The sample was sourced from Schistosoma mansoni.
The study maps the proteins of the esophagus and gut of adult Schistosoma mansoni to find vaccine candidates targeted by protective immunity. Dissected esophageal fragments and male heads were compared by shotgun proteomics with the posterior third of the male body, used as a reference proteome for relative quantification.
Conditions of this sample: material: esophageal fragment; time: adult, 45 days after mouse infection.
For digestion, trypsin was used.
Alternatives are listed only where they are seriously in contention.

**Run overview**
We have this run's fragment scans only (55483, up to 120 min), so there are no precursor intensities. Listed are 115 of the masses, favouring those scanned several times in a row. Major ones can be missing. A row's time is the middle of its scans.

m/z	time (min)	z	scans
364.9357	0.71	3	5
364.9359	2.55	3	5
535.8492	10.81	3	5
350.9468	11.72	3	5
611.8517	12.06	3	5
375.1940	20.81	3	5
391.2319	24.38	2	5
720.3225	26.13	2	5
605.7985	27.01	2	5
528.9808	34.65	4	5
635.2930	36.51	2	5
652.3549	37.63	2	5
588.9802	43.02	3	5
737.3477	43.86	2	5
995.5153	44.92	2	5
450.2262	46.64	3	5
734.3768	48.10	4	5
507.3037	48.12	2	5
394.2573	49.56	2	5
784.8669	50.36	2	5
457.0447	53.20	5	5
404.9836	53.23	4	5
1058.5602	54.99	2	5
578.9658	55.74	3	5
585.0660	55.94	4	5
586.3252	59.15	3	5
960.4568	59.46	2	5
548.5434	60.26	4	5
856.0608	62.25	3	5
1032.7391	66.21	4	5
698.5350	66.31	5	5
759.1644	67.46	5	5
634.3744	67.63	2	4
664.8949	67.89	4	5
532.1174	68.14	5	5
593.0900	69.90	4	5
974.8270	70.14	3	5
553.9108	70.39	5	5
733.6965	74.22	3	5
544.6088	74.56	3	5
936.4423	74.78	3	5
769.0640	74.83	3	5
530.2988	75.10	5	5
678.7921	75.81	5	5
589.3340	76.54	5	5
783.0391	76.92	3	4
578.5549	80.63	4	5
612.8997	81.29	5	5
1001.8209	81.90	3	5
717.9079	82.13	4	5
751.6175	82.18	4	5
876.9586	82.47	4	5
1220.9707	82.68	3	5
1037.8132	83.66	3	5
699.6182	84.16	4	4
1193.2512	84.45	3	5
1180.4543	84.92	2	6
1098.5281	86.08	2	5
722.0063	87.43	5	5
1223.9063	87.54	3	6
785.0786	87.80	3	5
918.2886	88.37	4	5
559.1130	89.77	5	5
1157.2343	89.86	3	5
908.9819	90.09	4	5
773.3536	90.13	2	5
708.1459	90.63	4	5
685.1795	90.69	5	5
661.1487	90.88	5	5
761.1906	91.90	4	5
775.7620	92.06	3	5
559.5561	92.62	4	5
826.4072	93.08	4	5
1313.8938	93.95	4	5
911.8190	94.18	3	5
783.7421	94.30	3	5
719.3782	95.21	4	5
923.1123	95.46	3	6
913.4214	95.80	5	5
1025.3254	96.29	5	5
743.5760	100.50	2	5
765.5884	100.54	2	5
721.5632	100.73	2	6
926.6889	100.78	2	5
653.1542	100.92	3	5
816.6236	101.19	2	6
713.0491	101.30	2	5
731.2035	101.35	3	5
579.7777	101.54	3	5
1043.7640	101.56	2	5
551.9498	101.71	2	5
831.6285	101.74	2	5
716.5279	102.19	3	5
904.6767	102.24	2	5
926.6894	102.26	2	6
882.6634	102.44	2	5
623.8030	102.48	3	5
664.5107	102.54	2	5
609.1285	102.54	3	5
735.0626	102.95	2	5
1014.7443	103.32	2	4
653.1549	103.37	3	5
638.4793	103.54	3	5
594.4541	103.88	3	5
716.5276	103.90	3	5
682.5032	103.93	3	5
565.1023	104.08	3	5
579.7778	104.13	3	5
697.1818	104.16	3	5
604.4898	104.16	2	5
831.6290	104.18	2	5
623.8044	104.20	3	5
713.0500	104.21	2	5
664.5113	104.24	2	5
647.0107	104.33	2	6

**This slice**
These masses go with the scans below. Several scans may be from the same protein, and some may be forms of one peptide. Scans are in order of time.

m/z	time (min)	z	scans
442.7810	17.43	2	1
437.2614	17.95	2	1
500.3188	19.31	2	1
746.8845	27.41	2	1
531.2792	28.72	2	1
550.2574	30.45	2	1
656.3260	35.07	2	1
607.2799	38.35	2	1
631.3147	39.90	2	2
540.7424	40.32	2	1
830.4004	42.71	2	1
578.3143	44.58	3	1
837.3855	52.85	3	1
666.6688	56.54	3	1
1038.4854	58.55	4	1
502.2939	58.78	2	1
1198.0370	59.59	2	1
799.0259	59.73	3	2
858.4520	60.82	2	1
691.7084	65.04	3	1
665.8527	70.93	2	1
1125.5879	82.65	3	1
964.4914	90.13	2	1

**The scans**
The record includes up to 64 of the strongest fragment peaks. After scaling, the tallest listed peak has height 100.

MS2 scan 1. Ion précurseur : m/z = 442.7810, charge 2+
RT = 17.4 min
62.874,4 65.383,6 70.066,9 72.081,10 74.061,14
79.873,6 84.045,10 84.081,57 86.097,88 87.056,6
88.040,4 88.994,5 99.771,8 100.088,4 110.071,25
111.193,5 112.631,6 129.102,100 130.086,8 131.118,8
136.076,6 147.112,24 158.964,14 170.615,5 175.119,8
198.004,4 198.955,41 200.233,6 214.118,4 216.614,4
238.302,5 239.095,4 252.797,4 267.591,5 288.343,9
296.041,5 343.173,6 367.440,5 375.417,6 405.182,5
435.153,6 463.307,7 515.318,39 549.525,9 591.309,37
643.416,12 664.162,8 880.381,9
Leading candidate: unassigned

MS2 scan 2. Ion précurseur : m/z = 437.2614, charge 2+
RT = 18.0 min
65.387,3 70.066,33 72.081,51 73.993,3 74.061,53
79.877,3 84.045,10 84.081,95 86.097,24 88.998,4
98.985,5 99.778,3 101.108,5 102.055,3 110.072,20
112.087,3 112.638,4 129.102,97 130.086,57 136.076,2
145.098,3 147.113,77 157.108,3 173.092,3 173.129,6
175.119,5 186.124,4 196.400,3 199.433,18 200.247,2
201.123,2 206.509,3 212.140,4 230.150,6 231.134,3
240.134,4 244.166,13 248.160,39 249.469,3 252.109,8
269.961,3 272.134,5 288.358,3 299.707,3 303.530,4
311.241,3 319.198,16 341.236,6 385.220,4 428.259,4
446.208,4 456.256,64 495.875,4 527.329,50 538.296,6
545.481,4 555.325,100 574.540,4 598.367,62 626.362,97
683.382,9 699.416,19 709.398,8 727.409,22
Leading candidate: RDIAVATK (very high, 99%)
Fragment ions: 72.081 is immonium V; 74.061 is immonium T; 84.081 is immonium K-NH3; 86.097 is immonium L/I; 101.108 is immonium K; 112.087 is immonium R-NH3; 129.102 is y1-H2O; 130.086 is y1-NH3; 145.098 is int AT-CO; 147.113 is y1; 173.092 is int AT; 201.123 is y4-NH3++; 230.150 is y2-H2O; 231.134 is y2-NH3; 248.160 is y2; 272.134 is b2; 319.198 is y3; 385.220 is b3; 428.259 is prec-H2O++; 456.256 is b4; 527.329 is a5; 538.296 is b5-NH3; 555.325 is b5; 598.367 is a6; 626.362 is b6; 699.416 is a7; 709.398 is b7-H2O; 727.409 is b7

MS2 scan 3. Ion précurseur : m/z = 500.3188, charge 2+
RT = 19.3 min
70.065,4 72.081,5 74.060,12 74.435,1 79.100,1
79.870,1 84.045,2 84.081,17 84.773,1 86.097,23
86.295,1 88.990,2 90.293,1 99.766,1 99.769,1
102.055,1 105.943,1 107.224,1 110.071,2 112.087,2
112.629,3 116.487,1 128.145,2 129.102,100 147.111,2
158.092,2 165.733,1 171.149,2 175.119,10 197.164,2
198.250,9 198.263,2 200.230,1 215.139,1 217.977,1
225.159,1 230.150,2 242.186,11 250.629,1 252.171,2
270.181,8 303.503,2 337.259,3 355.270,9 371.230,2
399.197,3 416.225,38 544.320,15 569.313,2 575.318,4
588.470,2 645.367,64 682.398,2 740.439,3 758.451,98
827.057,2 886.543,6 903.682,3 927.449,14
Leading candidate: IKLTKPSGR (very high, 99%)
Fragment ions: 70.065 is immonium P; 74.060 is immonium T; 84.081 is immonium K-NH3; 86.097 is immonium L/I; 112.087 is immonium R-NH3; 158.092 is y1-NH3; 175.119 is y1; 215.139 is int LT; 225.159 is b2-NH3; 230.150 is int TK; 242.186 is b2; 337.259 is b3-H2O; 355.270 is b3; 399.197 is y4-NH3; 416.225 is y4; 544.320 is y5; 645.367 is y6; 740.439 is y7-H2O; 758.451 is y7; 886.543 is y8

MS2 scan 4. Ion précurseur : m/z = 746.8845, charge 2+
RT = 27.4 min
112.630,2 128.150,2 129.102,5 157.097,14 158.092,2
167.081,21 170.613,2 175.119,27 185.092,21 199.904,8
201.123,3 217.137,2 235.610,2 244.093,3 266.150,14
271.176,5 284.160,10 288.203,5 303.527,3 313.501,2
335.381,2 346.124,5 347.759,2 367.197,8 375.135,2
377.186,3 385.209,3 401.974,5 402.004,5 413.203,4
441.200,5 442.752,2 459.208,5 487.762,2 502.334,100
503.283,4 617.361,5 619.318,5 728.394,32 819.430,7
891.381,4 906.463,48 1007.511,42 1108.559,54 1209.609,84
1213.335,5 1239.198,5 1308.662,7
Leading candidate: PSVTTTSTVNSSGVR (very high, 99%)
Fragment ions: 157.097 is a2; 158.092 is y1-NH3; 167.081 is b2-H2O; 175.119 is y1; 185.092 is b2; 201.123 is int VT; 266.150 is b3-H2O; 284.160 is b3; 367.197 is b4-H2O; 385.209 is b4; 619.318 is y6; 819.430 is y8; 906.463 is y9; 1007.511 is y10; 1108.559 is y11; 1209.609 is y12; 1308.662 is y13

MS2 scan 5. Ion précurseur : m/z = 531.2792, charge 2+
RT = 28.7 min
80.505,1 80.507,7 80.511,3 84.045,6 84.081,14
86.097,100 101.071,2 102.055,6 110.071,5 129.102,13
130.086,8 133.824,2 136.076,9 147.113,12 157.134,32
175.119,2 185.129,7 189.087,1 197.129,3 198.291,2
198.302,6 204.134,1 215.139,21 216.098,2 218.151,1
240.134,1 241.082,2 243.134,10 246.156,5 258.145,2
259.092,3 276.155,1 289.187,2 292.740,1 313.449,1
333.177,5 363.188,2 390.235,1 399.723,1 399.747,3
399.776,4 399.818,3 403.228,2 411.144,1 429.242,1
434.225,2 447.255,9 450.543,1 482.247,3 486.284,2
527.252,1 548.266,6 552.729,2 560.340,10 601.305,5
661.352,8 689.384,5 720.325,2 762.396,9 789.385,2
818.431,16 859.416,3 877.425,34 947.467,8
Leading candidate: ALDTLNTGEK (very high, 99%)
Fragment ions: 84.045 is immonium E-H2O; 84.081 is immonium K-NH3; 86.097 is immonium L/I; 102.055 is immonium E; 129.102 is y1-H2O; 130.086 is y1-NH3; 147.113 is y1; 157.134 is a2; 185.129 is b2; 197.129 is int TL-H2O; 215.139 is int TL; 216.098 is int NT; 258.145 is y2-H2O; 276.155 is y2; 333.177 is y3; 434.225 is y4; 548.266 is y5; 661.352 is y6; 762.396 is y7; 859.416 is y8-H2O; 877.425 is y8

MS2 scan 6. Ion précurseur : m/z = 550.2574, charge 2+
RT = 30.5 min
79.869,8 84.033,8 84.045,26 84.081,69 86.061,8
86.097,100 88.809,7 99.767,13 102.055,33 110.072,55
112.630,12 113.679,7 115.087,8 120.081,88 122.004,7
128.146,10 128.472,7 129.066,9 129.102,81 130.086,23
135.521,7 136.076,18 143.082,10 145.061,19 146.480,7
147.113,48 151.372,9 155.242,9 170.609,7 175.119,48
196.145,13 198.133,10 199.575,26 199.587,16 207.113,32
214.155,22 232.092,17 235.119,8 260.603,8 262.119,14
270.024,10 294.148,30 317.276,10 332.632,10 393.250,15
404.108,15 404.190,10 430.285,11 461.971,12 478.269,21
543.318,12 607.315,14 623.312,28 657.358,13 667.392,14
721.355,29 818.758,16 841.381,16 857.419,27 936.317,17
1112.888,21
Leading candidate: SGSFNEALM[Oxidation]K (very high, 99%)
Fragment ions: 84.045 is immonium E-H2O; 84.081 is immonium K-NH3; 86.097 is immonium L/I; 102.055 is immonium E; 120.081 is immonium F; 129.102 is y1-H2O; 130.086 is y1-NH3; 145.061 is b2; 147.113 is y1; 232.092 is b3; 294.148 is y2; 478.269 is y4; 607.315 is y5; 657.358 is y6-CH4SO; 721.355 is y6

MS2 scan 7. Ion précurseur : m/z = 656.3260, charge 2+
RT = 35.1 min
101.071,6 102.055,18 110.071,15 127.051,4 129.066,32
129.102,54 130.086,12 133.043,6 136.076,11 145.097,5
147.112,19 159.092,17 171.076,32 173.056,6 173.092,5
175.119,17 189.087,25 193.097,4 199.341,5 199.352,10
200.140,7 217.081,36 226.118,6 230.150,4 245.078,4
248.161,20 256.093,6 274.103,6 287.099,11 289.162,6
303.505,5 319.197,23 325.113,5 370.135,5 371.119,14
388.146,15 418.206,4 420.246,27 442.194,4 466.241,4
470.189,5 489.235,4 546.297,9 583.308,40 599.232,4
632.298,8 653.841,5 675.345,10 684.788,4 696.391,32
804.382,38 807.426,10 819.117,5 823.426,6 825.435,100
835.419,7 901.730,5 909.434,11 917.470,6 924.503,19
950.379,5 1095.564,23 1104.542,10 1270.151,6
Leading candidate: TDGNVELYTATK (very high, 99%)
Fragment ions: 102.055 is immonium E; 129.102 is y1-H2O; 130.086 is y1-NH3; 136.076 is immonium Y; 145.097 is int TA-CO; 147.112 is y1; 173.056 is int DG; 173.092 is int TA; 189.087 is a2; 217.081 is b2; 230.150 is y2-H2O; 248.161 is y2; 256.093 is b3-H2O; 274.103 is b3; 287.099 is int DGN; 319.197 is y3; 370.135 is b4-H2O; 371.119 is b4-NH3; 388.146 is b4; 420.246 is y4; 470.189 is b5-NH3; 583.308 is y5; 599.232 is b6-NH3; 696.391 is y6; 807.426 is y7-H2O; 825.435 is y7; 924.503 is y8; 1095.564 is y10

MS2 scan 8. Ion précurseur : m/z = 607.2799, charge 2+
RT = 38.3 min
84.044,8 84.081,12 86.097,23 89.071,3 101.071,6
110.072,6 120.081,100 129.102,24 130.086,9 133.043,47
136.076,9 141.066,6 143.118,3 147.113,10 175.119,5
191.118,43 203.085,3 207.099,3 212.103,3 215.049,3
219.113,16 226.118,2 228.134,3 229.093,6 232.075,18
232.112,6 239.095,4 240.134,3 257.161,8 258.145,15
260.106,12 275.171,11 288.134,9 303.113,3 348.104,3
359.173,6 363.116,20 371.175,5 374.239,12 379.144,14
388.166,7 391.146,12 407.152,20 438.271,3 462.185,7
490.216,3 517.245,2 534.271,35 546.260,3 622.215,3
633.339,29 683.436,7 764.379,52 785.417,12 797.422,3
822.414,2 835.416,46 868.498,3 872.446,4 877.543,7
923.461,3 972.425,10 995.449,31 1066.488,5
Leading candidate: FAC[Carbamidomethyl]AMVC[Carbamidomethyl]VQK (very high, 99%)
Fragment ions: 84.044 is immonium Q-NH3; 84.081 is immonium K-NH3; 101.071 is immonium Q; 120.081 is immonium F; 129.102 is y1-H2O; 130.086 is y1-NH3; 133.043 is immonium C(cam); 147.113 is y1; 191.118 is a2; 203.085 is int AM; 219.113 is b2; 228.134 is int VQ; 232.075 is int AC[Carbamidomethyl]; 232.112 is int VC[Carbamidomethyl]-CO; 257.161 is y2-H2O; 258.145 is y2-NH3; 260.106 is int VC[Carbamidomethyl]; 275.171 is y2; 303.113 is int AC[Carbamidomethyl]A; 359.173 is int VC[Carbamidomethyl]V; 363.116 is int C[Carbamidomethyl]AM; 374.239 is y3; 379.144 is b3; 388.166 is int C[Carbamidomethyl]VQ; 391.146 is int MVC[Carbamidomethyl]; 462.185 is int C[Carbamidomethyl]AMV; 490.216 is int MVC[Carbamidomethyl]V; 517.245 is y4-NH3; 534.271 is y4; 633.339 is y5; 764.379 is y6; 835.416 is y7; 995.449 is y8; 1066.488 is y9

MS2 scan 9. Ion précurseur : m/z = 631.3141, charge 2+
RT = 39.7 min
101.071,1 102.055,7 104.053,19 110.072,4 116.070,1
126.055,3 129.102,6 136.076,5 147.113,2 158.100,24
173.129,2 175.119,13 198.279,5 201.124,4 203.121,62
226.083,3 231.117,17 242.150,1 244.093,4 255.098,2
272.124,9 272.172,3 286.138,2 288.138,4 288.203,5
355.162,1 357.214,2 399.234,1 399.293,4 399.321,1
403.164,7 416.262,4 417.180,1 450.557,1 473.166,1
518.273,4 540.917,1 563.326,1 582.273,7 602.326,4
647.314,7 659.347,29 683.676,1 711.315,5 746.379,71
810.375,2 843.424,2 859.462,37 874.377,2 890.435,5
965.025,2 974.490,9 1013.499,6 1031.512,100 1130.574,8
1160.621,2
Leading candidate: MVGDLSGGELQR (very high, 98%)
Fragment ions: 101.071 is immonium Q; 102.055 is immonium E; 104.053 is immonium M; 173.129 is int LS-CO; 175.119 is y1; 201.124 is int LS; 203.121 is a2; 226.083 is int GGE-H2O; 231.117 is b2; 242.150 is int LQ; 244.093 is int GGE; 272.124 is int VGD; 286.138 is int GDL; 288.138 is b3; 399.234 is y3-NH3; 403.164 is b4; 416.262 is y3; 602.326 is y5; 659.347 is y6; 746.379 is y7; 859.462 is y8; 974.490 is y9; 1013.499 is y10-H2O; 1031.512 is y10; 1130.574 is y11

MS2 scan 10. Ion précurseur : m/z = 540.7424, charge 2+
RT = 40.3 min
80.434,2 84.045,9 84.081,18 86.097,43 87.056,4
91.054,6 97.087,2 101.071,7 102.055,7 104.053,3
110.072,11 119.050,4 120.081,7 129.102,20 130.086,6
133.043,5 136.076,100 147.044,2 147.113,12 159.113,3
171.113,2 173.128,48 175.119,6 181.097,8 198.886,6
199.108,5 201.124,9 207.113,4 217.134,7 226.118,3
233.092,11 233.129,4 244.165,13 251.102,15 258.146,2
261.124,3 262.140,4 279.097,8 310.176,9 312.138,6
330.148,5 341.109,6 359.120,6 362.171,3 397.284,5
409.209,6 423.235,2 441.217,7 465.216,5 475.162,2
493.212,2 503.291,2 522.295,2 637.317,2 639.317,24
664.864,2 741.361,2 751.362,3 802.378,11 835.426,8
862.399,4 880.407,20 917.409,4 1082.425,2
Leading candidate: YDYPTMYK (high, 90%)
Fragment ions: 84.081 is immonium K-NH3; 104.053 is immonium M; 129.102 is y1-H2O; 130.086 is y1-NH3; 136.076 is immonium Y; 147.113 is y1; 251.102 is a2; 279.097 is b2; 310.176 is y2; 312.138 is int PTM-H2O; 330.148 is int PTM; 362.171 is int YPT; 441.217 is y3; 493.212 is int YPTM; 639.317 is y5; 802.378 is y6; 917.409 is y7

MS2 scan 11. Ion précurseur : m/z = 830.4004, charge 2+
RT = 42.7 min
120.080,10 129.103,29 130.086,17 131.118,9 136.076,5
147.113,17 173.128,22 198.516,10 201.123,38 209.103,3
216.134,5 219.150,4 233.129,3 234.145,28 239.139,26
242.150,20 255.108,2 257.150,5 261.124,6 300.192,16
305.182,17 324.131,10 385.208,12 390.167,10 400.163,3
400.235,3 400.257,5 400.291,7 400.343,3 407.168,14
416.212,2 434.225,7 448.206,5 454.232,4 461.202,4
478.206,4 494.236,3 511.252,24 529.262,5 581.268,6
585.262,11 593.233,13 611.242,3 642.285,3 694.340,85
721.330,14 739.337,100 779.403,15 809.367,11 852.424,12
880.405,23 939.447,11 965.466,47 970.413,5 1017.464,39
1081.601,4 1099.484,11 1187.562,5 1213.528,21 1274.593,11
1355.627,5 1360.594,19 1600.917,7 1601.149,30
Leading candidate: SLVFNC[Carbamidomethyl]SLPGHDADK (high, 90%)
Fragment ions: 120.080 is immonium F; 129.103 is y1-H2O; 130.086 is y1-NH3; 147.113 is y1; 173.128 is a2; 201.123 is b2; 300.192 is b3; 324.131 is int HDA; 407.168 is int PGHD; 448.206 is y4; 478.206 is int PGHDA; 585.262 is y5; 593.233 is int PGHDAD; 642.285 is y6; 721.330 is b6; 739.337 is y7; 852.424 is y8; 939.447 is y9; 1099.484 is y10; 1213.528 is y11; 1360.594 is y12

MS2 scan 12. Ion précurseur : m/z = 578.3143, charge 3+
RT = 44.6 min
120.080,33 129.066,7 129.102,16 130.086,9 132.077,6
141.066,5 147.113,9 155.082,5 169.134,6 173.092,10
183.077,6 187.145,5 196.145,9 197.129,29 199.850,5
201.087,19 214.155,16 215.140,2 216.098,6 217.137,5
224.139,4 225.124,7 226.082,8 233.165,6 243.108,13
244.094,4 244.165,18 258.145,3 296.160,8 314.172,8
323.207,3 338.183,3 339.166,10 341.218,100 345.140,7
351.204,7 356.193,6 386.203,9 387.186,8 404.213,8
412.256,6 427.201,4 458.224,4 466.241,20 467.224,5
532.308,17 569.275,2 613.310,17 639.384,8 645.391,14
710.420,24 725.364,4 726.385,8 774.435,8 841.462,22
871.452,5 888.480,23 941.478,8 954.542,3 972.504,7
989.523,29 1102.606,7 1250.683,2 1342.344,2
Leading candidate: QLNQFLTNEIKQEK (very high, 99%)
Fragment ions: 120.080 is immonium F; 129.102 is y1-H2O; 130.086 is y1-NH3; 147.113 is y1; 187.145 is int LT-CO; 197.129 is int LT-H2O; 214.155 is a2; 215.140 is int LT; 216.098 is int TN; 224.139 is b2-H2O; 225.124 is b2-NH3; 226.082 is int NE-H2O; 243.108 is int NQ; 244.094 is int NE; 258.145 is y2-H2O; 338.183 is b3-H2O; 339.166 is b3-NH3; 345.140 is int TNE; 356.193 is b3; 386.203 is y3-H2O; 387.186 is y3-NH3; 404.213 is y3; 458.224 is int LTNE; 466.241 is b4-H2O; 467.224 is b4-NH3; 532.308 is y4; 613.310 is b5-H2O; 645.391 is y5; 726.385 is b6-H2O; 774.435 is y6; 871.452 is y7-NH3; 888.480 is y7; 941.478 is b8-H2O; 972.504 is y8-NH3; 989.523 is y8; 1102.606 is y9

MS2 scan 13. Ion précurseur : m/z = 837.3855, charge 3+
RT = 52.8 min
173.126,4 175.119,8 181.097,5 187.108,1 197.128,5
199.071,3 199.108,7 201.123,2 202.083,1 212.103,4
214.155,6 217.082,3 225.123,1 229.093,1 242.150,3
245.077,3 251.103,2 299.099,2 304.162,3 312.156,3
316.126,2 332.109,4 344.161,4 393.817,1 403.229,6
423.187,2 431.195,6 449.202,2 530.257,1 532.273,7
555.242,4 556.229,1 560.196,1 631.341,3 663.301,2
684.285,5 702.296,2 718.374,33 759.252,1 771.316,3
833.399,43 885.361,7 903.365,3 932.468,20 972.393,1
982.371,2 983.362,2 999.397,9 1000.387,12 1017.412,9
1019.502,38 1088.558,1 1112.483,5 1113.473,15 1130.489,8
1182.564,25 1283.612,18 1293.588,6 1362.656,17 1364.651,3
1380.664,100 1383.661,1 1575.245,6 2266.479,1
Leading candidate: QLSEDESNNLPTYSVDSVEVER (very high, 99%)
Fragment ions: 175.119 is y1; 181.097 is int PT-H2O; 187.108 is int SV; 199.071 is int SE-H2O; 199.108 is int PT; 201.123 is int LS; 202.083 is int SN; 214.155 is a2; 217.082 is int SE; 225.123 is b2-NH3; 229.093 is int NN; 242.150 is b2; 245.077 is int ED; 251.103 is int YS; 304.162 is y2; 312.156 is b3-NH3; 316.126 is int SNN; 332.109 is int SED; 403.229 is y3; 449.202 is int PTYS; 532.273 is y4; 555.242 is b5-H2O; 556.229 is b5-NH3; 631.341 is y5; 663.301 is int PTYSVD; 684.285 is b6-H2O; 702.296 is b6; 718.374 is y6; 771.316 is b7-H2O; 833.399 is y7; 885.361 is b8-H2O; 903.365 is b8; 932.468 is y8; 999.397 is b9-H2O; 1000.387 is b9-NH3; 1017.412 is b9; 1019.502 is y9; 1112.483 is b10-H2O; 1113.473 is b10-NH3; 1130.489 is b10; 1182.564 is y10; 1283.612 is y11; 1362.656 is y12-H2O; 1380.664 is y12

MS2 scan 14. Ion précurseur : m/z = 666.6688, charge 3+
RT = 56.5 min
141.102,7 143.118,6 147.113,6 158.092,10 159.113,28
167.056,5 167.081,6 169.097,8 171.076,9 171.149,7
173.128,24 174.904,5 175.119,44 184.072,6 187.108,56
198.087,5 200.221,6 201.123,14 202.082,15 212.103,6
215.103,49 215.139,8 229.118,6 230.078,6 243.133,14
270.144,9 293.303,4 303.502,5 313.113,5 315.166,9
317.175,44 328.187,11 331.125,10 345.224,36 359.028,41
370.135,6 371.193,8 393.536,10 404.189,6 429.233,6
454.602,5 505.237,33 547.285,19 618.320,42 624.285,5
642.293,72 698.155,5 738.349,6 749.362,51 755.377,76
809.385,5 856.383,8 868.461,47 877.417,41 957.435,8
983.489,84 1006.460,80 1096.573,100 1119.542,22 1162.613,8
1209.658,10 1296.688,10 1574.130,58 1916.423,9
Leading candidate: VSTNDANSIIDILHTNDR (very high, 99%)
Fragment ions: 158.092 is y1-NH3; 159.113 is a2; 169.097 is b2-H2O; 173.128 is int SI-CO; 175.119 is y1; 184.072 is int NS-H2O; 187.108 is b2; 201.123 is int SI; 202.082 is int NS; 229.118 is int ID; 230.078 is int ND; 270.144 is b3-H2O; 313.113 is int TND-H2O; 315.166 is int NSI; 331.125 is int TND; 404.189 is y3; 429.233 is int SIID; 505.237 is y4; 624.285 is y5-H2O; 642.293 is y5; 738.349 is y6-NH3; 755.377 is y6; 868.461 is y7; 983.489 is y8; 1096.573 is y9; 1209.658 is y10; 1296.688 is y11

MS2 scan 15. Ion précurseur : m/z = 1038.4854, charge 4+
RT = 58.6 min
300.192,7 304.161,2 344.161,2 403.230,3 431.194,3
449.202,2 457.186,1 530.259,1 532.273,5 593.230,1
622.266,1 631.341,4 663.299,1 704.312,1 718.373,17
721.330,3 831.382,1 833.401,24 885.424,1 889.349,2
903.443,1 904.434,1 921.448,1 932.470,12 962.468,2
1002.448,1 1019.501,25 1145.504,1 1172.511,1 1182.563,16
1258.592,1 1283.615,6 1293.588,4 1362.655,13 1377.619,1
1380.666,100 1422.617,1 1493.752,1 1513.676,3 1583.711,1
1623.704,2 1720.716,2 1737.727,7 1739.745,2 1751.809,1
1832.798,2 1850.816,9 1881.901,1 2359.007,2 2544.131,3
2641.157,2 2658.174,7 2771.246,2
Against scan 13, this peptide measures about 1640.78 Da heavier. Shared peaks include scan 13's y5, y6, y7, y8, y9, y10, y11 and y12. Moved by the same mass: scan 13's b8 to 2544.131 (b23 here), b9 to 2658.174 (b24 here), b10 to 2771.246 (b25 here).
Leading candidate: SLVFNC[Carbamidomethyl]SLPGHDADKQLSEDESNNLPTYSVDSVEVER (very high, 99%)
Fragment ions: 300.192 is b3; 304.161 is y2; 403.230 is y3; 449.202 is int PTYS; 532.273 is y4; 593.230 is int PGHDAD; 631.341 is y5; 663.299 is int PTYSVD; 704.312 is b6-NH3; 718.373 is y6; 721.330 is b6; 833.401 is y7; 885.424 is b16++; 903.443 is b8-H2O; 921.448 is b8; 932.470 is y8; 1019.501 is y9; 1182.563 is y10; 1283.615 is y11; 1362.655 is y12-H2O; 1377.619 is b25-NH3++; 1380.666 is y12; 1493.752 is y13; 1513.676 is b14; 1751.809 is b16-H2O; 2544.131 is b23; 2641.157 is b24-NH3; 2658.174 is b24; 2771.246 is b25

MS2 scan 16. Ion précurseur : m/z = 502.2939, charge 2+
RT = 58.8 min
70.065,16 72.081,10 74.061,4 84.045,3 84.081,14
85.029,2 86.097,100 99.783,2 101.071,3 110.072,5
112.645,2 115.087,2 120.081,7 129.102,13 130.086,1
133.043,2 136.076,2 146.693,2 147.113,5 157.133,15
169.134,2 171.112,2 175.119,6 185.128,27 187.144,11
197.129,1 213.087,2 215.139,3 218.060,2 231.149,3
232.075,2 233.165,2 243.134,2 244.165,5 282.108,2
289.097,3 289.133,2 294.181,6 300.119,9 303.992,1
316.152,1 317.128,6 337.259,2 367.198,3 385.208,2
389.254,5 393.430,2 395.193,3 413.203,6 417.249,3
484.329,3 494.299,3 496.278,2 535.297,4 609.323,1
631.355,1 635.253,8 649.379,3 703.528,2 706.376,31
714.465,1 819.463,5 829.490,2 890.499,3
Leading candidate: IALPDSIFK (very high, 99%)
Fragment ions: 70.065 is immonium P; 84.081 is immonium K-NH3; 86.097 is immonium L/I; 120.081 is immonium F; 129.102 is y1-H2O; 130.086 is y1-NH3; 147.113 is y1; 157.133 is a2; 185.128 is b2; 213.087 is int PD; 282.108 is int PDS-H2O; 294.181 is y2; 300.119 is int PDS; 316.152 is int DSI; 389.254 is y3-H2O; 413.203 is int LPDS; 494.299 is y4; 609.323 is y5; 706.376 is y6; 819.463 is y7; 890.499 is y8

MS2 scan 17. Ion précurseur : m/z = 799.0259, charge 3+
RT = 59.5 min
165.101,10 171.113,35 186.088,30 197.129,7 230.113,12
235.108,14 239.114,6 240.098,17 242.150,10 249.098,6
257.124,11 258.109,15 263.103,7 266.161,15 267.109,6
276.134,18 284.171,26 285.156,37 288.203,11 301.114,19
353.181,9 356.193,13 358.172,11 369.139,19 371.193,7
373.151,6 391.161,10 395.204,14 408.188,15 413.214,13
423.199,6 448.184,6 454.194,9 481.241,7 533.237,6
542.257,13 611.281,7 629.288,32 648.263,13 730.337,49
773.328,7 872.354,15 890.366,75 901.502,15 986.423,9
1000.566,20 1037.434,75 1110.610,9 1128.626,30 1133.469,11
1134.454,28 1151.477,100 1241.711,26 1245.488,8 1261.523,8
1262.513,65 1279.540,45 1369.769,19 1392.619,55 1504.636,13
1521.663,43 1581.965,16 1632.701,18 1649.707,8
Leading candidate: GLNADFQQELQNFC[Carbamidomethyl]TSEEHK (very high, 99%)
Fragment ions: 171.113 is b2; 186.088 is int NA; 235.108 is int DF-CO; 239.114 is int EH-CO; 240.098 is int QE-H2O; 242.150 is int LQ; 249.098 is int EH-H2O; 257.124 is int QQ; 258.109 is int QE; 263.103 is int DF; 266.161 is y2-H2O; 267.109 is int EH; 276.134 is int FQ; 284.171 is y2; 285.156 is b3; 301.114 is int NAD; 353.181 is int QEL-H2O; 356.193 is b4; 371.193 is int QEL; 391.161 is int DFQ; 395.204 is y3-H2O; 413.214 is y3; 448.184 is int NADF; 454.194 is b5-NH3; 533.237 is int FQQE; 542.257 is y4; 611.281 is y5-H2O; 629.288 is y5; 730.337 is y6; 872.354 is y7-H2O; 890.366 is y7; 986.423 is b9-NH3; 1037.434 is y8; 1133.469 is y9-H2O; 1134.454 is y9-NH3; 1151.477 is y9; 1261.523 is y10-H2O; 1262.513 is y10-NH3; 1279.540 is y10; 1392.619 is y11; 1504.636 is y12-NH3; 1521.663 is y12; 1632.701 is y13-NH3; 1649.707 is y13
Probable co-eluting peptide: TQQIQVEELEILR (2+), giving 230.113 is b2; 288.203 is y2; 358.172 is b3; 901.502 is y7; 1000.566 is y8; 1128.626 is y9; 1241.711 is y10; 1369.769 is y11

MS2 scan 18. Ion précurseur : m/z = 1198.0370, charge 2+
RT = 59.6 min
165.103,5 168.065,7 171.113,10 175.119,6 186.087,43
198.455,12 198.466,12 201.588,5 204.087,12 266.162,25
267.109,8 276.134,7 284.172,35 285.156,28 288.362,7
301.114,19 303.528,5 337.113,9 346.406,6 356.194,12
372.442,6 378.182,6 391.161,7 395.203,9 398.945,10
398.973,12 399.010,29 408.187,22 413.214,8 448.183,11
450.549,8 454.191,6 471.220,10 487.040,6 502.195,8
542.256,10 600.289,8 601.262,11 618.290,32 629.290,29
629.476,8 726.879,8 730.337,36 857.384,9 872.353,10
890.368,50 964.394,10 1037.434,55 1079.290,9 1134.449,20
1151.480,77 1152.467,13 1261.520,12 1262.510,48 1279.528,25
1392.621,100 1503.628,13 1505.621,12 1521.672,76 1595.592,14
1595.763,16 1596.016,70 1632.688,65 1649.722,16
The same neutral mass as scan 17, in a different charge state and at about the same time. The peaks in common include scan 17's y6, y7, y8, y9, y10, y11, y12 and y13.
Leading candidate: GLNADFQQELQNFC[Carbamidomethyl]TSEEHK (very high, 99%)
Fragment ions: 171.113 is b2; 186.087 is int NA; 266.162 is y2-H2O; 267.109 is int EH; 276.134 is int FQ; 284.172 is y2; 285.156 is b3; 301.114 is int NAD; 356.194 is b4; 391.161 is int DFQ; 395.203 is y3-H2O; 413.214 is y3; 448.183 is int NADF; 454.191 is b5-NH3; 471.220 is b5; 542.256 is y4; 601.262 is b6-NH3; 618.290 is b6; 629.290 is y5; 730.337 is y6; 857.384 is b8-NH3; 872.353 is y7-H2O; 890.368 is y7; 1037.434 is y8; 1134.449 is y9-NH3; 1151.480 is y9; 1261.520 is y10-H2O; 1262.510 is y10-NH3; 1279.528 is y10; 1392.621 is y11; 1521.672 is y12; 1632.688 is y13-NH3; 1649.722 is y13

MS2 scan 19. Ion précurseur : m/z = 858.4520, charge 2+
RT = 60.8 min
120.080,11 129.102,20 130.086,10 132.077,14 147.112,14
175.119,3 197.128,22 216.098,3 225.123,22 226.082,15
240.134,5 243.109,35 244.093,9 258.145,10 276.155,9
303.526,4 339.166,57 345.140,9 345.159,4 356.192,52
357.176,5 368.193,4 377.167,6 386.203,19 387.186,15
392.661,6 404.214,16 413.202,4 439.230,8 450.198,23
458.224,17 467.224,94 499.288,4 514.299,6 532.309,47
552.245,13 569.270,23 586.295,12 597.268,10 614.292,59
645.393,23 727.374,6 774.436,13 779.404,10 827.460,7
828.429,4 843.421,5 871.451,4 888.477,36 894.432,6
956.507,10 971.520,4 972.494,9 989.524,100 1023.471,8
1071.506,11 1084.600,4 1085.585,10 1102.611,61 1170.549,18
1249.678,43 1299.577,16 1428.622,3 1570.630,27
Compared with scan 12, the neutral mass is about 17.03 Da lighter. Recurring here: that scan's y1, y3, y4, y5, y6, y7, y8 and y9. Moved by the same mass: that scan's b3 to 339.166.
Leading candidate: [Gln->pyro-Glu]-QLNQFLTNEIKQEK (very high, 99%)
Fragment ions: 120.080 is immonium F; 129.102 is y1-H2O; 130.086 is y1-NH3; 147.112 is y1; 197.128 is a2; 216.098 is int TN; 225.123 is b2; 226.082 is int NE-H2O; 243.109 is int NQ; 244.093 is int NE; 258.145 is y2-H2O; 276.155 is y2; 339.166 is b3; 345.140 is int TNE; 356.192 is int LNQ; 357.176 is int NEI; 386.203 is y3-H2O; 387.186 is y3-NH3; 404.214 is y3; 439.230 is a4; 450.198 is b4-NH3; 458.224 is int LTNE; 467.224 is b4; 499.288 is int EIKQ; 514.299 is y4-H2O; 532.309 is y4; 586.295 is a5; 597.268 is b5-NH3; 614.292 is b5; 645.393 is y5; 727.374 is b6; 774.436 is y6; 828.429 is b7; 871.451 is y7-NH3; 888.477 is y7; 971.520 is y8-H2O; 972.494 is y8-NH3; 989.524 is y8; 1071.506 is b9; 1084.600 is y9-H2O; 1085.585 is y9-NH3; 1102.611 is y9; 1249.678 is y10

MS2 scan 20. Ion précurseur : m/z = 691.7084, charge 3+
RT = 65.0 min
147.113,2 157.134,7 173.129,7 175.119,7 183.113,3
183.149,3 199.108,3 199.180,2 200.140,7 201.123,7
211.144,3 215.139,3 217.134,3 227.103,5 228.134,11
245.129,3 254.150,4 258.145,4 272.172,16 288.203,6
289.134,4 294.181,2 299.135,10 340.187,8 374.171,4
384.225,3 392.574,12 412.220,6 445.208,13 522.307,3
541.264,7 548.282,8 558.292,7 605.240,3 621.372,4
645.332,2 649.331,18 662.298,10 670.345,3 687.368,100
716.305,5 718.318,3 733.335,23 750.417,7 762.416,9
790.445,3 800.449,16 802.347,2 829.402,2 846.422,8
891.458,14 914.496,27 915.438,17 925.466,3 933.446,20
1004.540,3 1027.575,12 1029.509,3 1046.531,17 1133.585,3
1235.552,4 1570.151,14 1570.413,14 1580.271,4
Leading candidate: KC[Carbamidomethyl]PFEAISIINLPSNLEK (very high, 99%)
Fragment ions: 147.113 is y1; 173.129 is int IS-CO; 183.113 is int IS-H2O; 183.149 is int LP-CO; 200.140 is int IN-CO; 201.123 is int IS; 211.144 is int LP; 217.134 is int PF-CO; 228.134 is int IN; 245.129 is int PF; 258.145 is y2-H2O; 289.134 is b2; 299.135 is int PSN; 374.171 is int PFE; 412.220 is int NLPS; 445.208 is int PFEA; 541.264 is int PSNLE; 558.292 is int PFEAI; 662.298 is b5; 670.345 is y6-NH3; 687.368 is y6; 716.305 is b6-NH3; 733.335 is b6; 762.416 is y14-NH3++; 800.449 is y7; 846.422 is b7; 914.496 is y8; 915.438 is b8-H2O; 933.446 is b8; 1027.575 is y9; 1029.509 is b9-NH3; 1046.531 is b9
Probable co-eluting peptide: ESTPLESTPEIELTFEPR (3+), giving 175.119 is y1; 272.172 is y2; 548.282 is y4; 649.331 is y5; 891.458 is y7; 1004.540 is y8; 1133.585 is y9

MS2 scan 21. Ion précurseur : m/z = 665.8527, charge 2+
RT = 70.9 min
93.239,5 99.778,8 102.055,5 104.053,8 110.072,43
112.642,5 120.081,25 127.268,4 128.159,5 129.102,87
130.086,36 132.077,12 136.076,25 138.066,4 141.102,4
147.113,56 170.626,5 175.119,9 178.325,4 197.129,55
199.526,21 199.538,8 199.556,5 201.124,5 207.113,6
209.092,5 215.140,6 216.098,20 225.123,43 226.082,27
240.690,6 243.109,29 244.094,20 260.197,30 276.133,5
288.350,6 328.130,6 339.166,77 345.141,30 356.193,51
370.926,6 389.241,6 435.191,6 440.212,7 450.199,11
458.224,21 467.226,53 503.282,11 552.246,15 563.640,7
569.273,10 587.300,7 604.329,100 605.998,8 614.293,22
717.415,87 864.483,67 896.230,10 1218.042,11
Against scan 19, this peptide measures about 385.20 Da lighter. Shared peaks include that scan's b2, b3, b4, b5 and y1. Moved by the same mass: scan 19's y5 to 260.197 (y2 here), y6 to 389.241 (y3 here), y7 to 503.282 (y4 here), y8 to 604.329 (y5 here), y9 to 717.415 (y6 here).
Leading candidate: [Gln->pyro-Glu]-QLNQFLTNEIK (very high, 99%)
Fragment ions: 102.055 is immonium E; 120.081 is immonium F; 129.102 is y1-H2O; 130.086 is y1-NH3; 147.113 is y1; 197.129 is a2; 207.113 is b2-H2O; 215.140 is int LT; 216.098 is int TN; 225.123 is b2; 226.082 is int NE-H2O; 243.109 is int NQ; 244.094 is int NE; 260.197 is y2; 276.133 is int QF; 339.166 is b3; 345.141 is int TNE; 356.193 is int LNQ; 389.241 is y3; 450.199 is b4-NH3; 458.224 is int LTNE; 467.226 is b4; 503.282 is y4; 587.300 is y5-NH3; 604.329 is y5; 614.293 is b5; 717.415 is y6; 864.483 is y7

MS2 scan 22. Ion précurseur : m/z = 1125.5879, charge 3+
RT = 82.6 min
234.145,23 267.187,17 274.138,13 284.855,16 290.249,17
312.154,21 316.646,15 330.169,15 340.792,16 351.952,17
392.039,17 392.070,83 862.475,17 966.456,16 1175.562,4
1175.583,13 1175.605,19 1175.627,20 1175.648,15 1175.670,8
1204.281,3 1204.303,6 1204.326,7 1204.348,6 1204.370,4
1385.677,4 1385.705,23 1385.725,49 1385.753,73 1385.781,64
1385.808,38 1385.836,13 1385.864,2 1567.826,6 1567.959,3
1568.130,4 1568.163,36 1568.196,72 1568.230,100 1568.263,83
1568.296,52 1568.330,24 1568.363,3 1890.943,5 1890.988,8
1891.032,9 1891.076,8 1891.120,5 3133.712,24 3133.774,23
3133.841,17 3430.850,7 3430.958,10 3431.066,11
Leading candidate: LSESIEALEDLTTTGLTSQPINNLDVLTTASK (low, 60%)
Fragment ions: 234.145 is y2; 312.154 is b3-H2O; 330.169 is b3; 1175.627 is y11; 1385.753 is y13

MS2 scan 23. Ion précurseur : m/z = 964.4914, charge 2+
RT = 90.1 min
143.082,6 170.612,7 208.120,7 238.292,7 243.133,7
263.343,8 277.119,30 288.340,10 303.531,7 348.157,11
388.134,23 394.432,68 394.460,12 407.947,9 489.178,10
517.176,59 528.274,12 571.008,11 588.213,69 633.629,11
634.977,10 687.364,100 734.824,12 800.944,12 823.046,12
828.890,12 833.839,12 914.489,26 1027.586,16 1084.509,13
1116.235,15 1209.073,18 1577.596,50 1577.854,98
Leading candidate: C[Pyro-carbamidomethyl]PFEAISIINLPSNLEK (low, 40%)
Fragment ions: 348.157 is int FEA; 388.134 is b3; 489.178 is a4; 517.176 is b4; 588.213 is b5; 687.364 is y6; 914.489 is y8; 1027.586 is y9

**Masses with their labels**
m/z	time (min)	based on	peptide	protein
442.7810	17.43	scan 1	not assigned	-
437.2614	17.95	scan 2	RDIAVATK	Putative tetratricopeptide protein (G4VA50)
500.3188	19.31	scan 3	IKLTKPSGR	Complement component 1 Q subcomponent-binding protein, mitochondrial (A0A5K4FBN8)
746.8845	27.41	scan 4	PSVTTTSTVNSSGVR	non-specific serine/threonine protein kinase (A0A5K4F4F1)
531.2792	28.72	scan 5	ALDTLNTGEK	non-specific serine/threonine protein kinase (A0A5K4F4F1)
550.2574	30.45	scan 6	SGSFNEALM[Oxidation]K	Putative tetratricopeptide protein (G4VA50)
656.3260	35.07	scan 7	TDGNVELYTATK	Alpha-taxilin (A0A5K4FFQ3)
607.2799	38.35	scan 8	FAC[Carbamidomethyl]AMVC[Carbamidomethyl]VQK	ATP-binding cassette, sub-family E (Oabp),member, putative (A0A3Q0KKN9)
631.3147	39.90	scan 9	MVGDLSGGELQR	ATP-binding cassette, sub-family E (Oabp),member, putative (A0A3Q0KKN9)
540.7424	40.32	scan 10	YDYPTMYK	ATP-binding cassette, sub-family E (Oabp),member, putative (A0A3Q0KKN9)
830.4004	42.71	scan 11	SLVFNC[Carbamidomethyl]SLPGHDADK	Complement component 1 Q subcomponent-binding protein, mitochondrial (A0A5K4FBN8)
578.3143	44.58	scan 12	QLNQFLTNEIKQEK	Complement component 1 Q subcomponent-binding protein, mitochondrial (A0A5K4FBN8)
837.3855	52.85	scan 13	QLSEDESNNLPTYSVDSVEVER	Complement component 1 Q subcomponent-binding protein, mitochondrial (A0A5K4FBN8)
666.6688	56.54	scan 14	VSTNDANSIIDILHTNDR	non-specific serine/threonine protein kinase (A0A5K4F4F1)
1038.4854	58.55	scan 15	SLVFNC[Carbamidomethyl]SLPGHDADKQLSEDESNNLPTYSVDSVEVER	Complement component 1 Q subcomponent-binding protein, mitochondrial (A0A5K4FBN8)
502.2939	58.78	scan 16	IALPDSIFK	non-specific serine/threonine protein kinase (A0A5K4F4F1)
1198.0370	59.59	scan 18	GLNADFQQELQNFC[Carbamidomethyl]TSEEHK	Complement component 1 Q subcomponent-binding protein, mitochondrial (A0A5K4FBN8)
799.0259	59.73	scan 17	GLNADFQQELQNFC[Carbamidomethyl]TSEEHK	Complement component 1 Q subcomponent-binding protein, mitochondrial (A0A5K4FBN8)
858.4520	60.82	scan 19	[Gln->pyro-Glu]-QLNQFLTNEIKQEK	Complement component 1 Q subcomponent-binding protein, mitochondrial (A0A5K4FBN8)
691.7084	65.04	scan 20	KC[Carbamidomethyl]PFEAISIINLPSNLEK	ATP-binding cassette, sub-family E (Oabp),member, putative (A0A3Q0KKN9)
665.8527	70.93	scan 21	[Gln->pyro-Glu]-QLNQFLTNEIK	Complement component 1 Q subcomponent-binding protein, mitochondrial (A0A5K4FBN8)
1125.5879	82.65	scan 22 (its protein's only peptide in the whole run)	LSESIEALEDLTTTGLTSQPINNLDVLTTASK (uncertain)	TPR_REGION domain-containing protein (A0A5K4F2Z7), if the peptide is right (rests on one peptide)
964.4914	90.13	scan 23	C[Pyro-carbamidomethyl]PFEAISIINLPSNLEK (only a guess)	ATP-binding cassette, sub-family E (Oabp),member, putative (A0A3Q0KKN9), if the peptide is right

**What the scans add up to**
- Scans 2 and 6: 2 peptides of Putative tetratricopeptide protein (G4VA50). These scans cover residues 65-72 and 81-90 of its 245 residues.
- Scans 3, 11, 12, 13, 15, 17, 18, 19 and 21: 7 peptides of Complement component 1 Q subcomponent-binding protein, mitochondrial (A0A5K4FBN8). These scans cover residues 47-60, 133-178 and 205-224 of its 239 residues.
- Scans 4, 5, 14 and 16: 4 peptides of non-specific serine/threonine protein kinase (A0A5K4F4F1). These scans cover residues 2-16, 690-707 and 801-819 of its 1381 residues.
- Scans 8, 9, 10 and 20: 4 peptides of ATP-binding cassette, sub-family E (Oabp),member, putative (A0A3Q0KKN9). These scans cover residues 69-86, 218-239 and 353-360 of its 604 residues. Scan 23 may belong here too.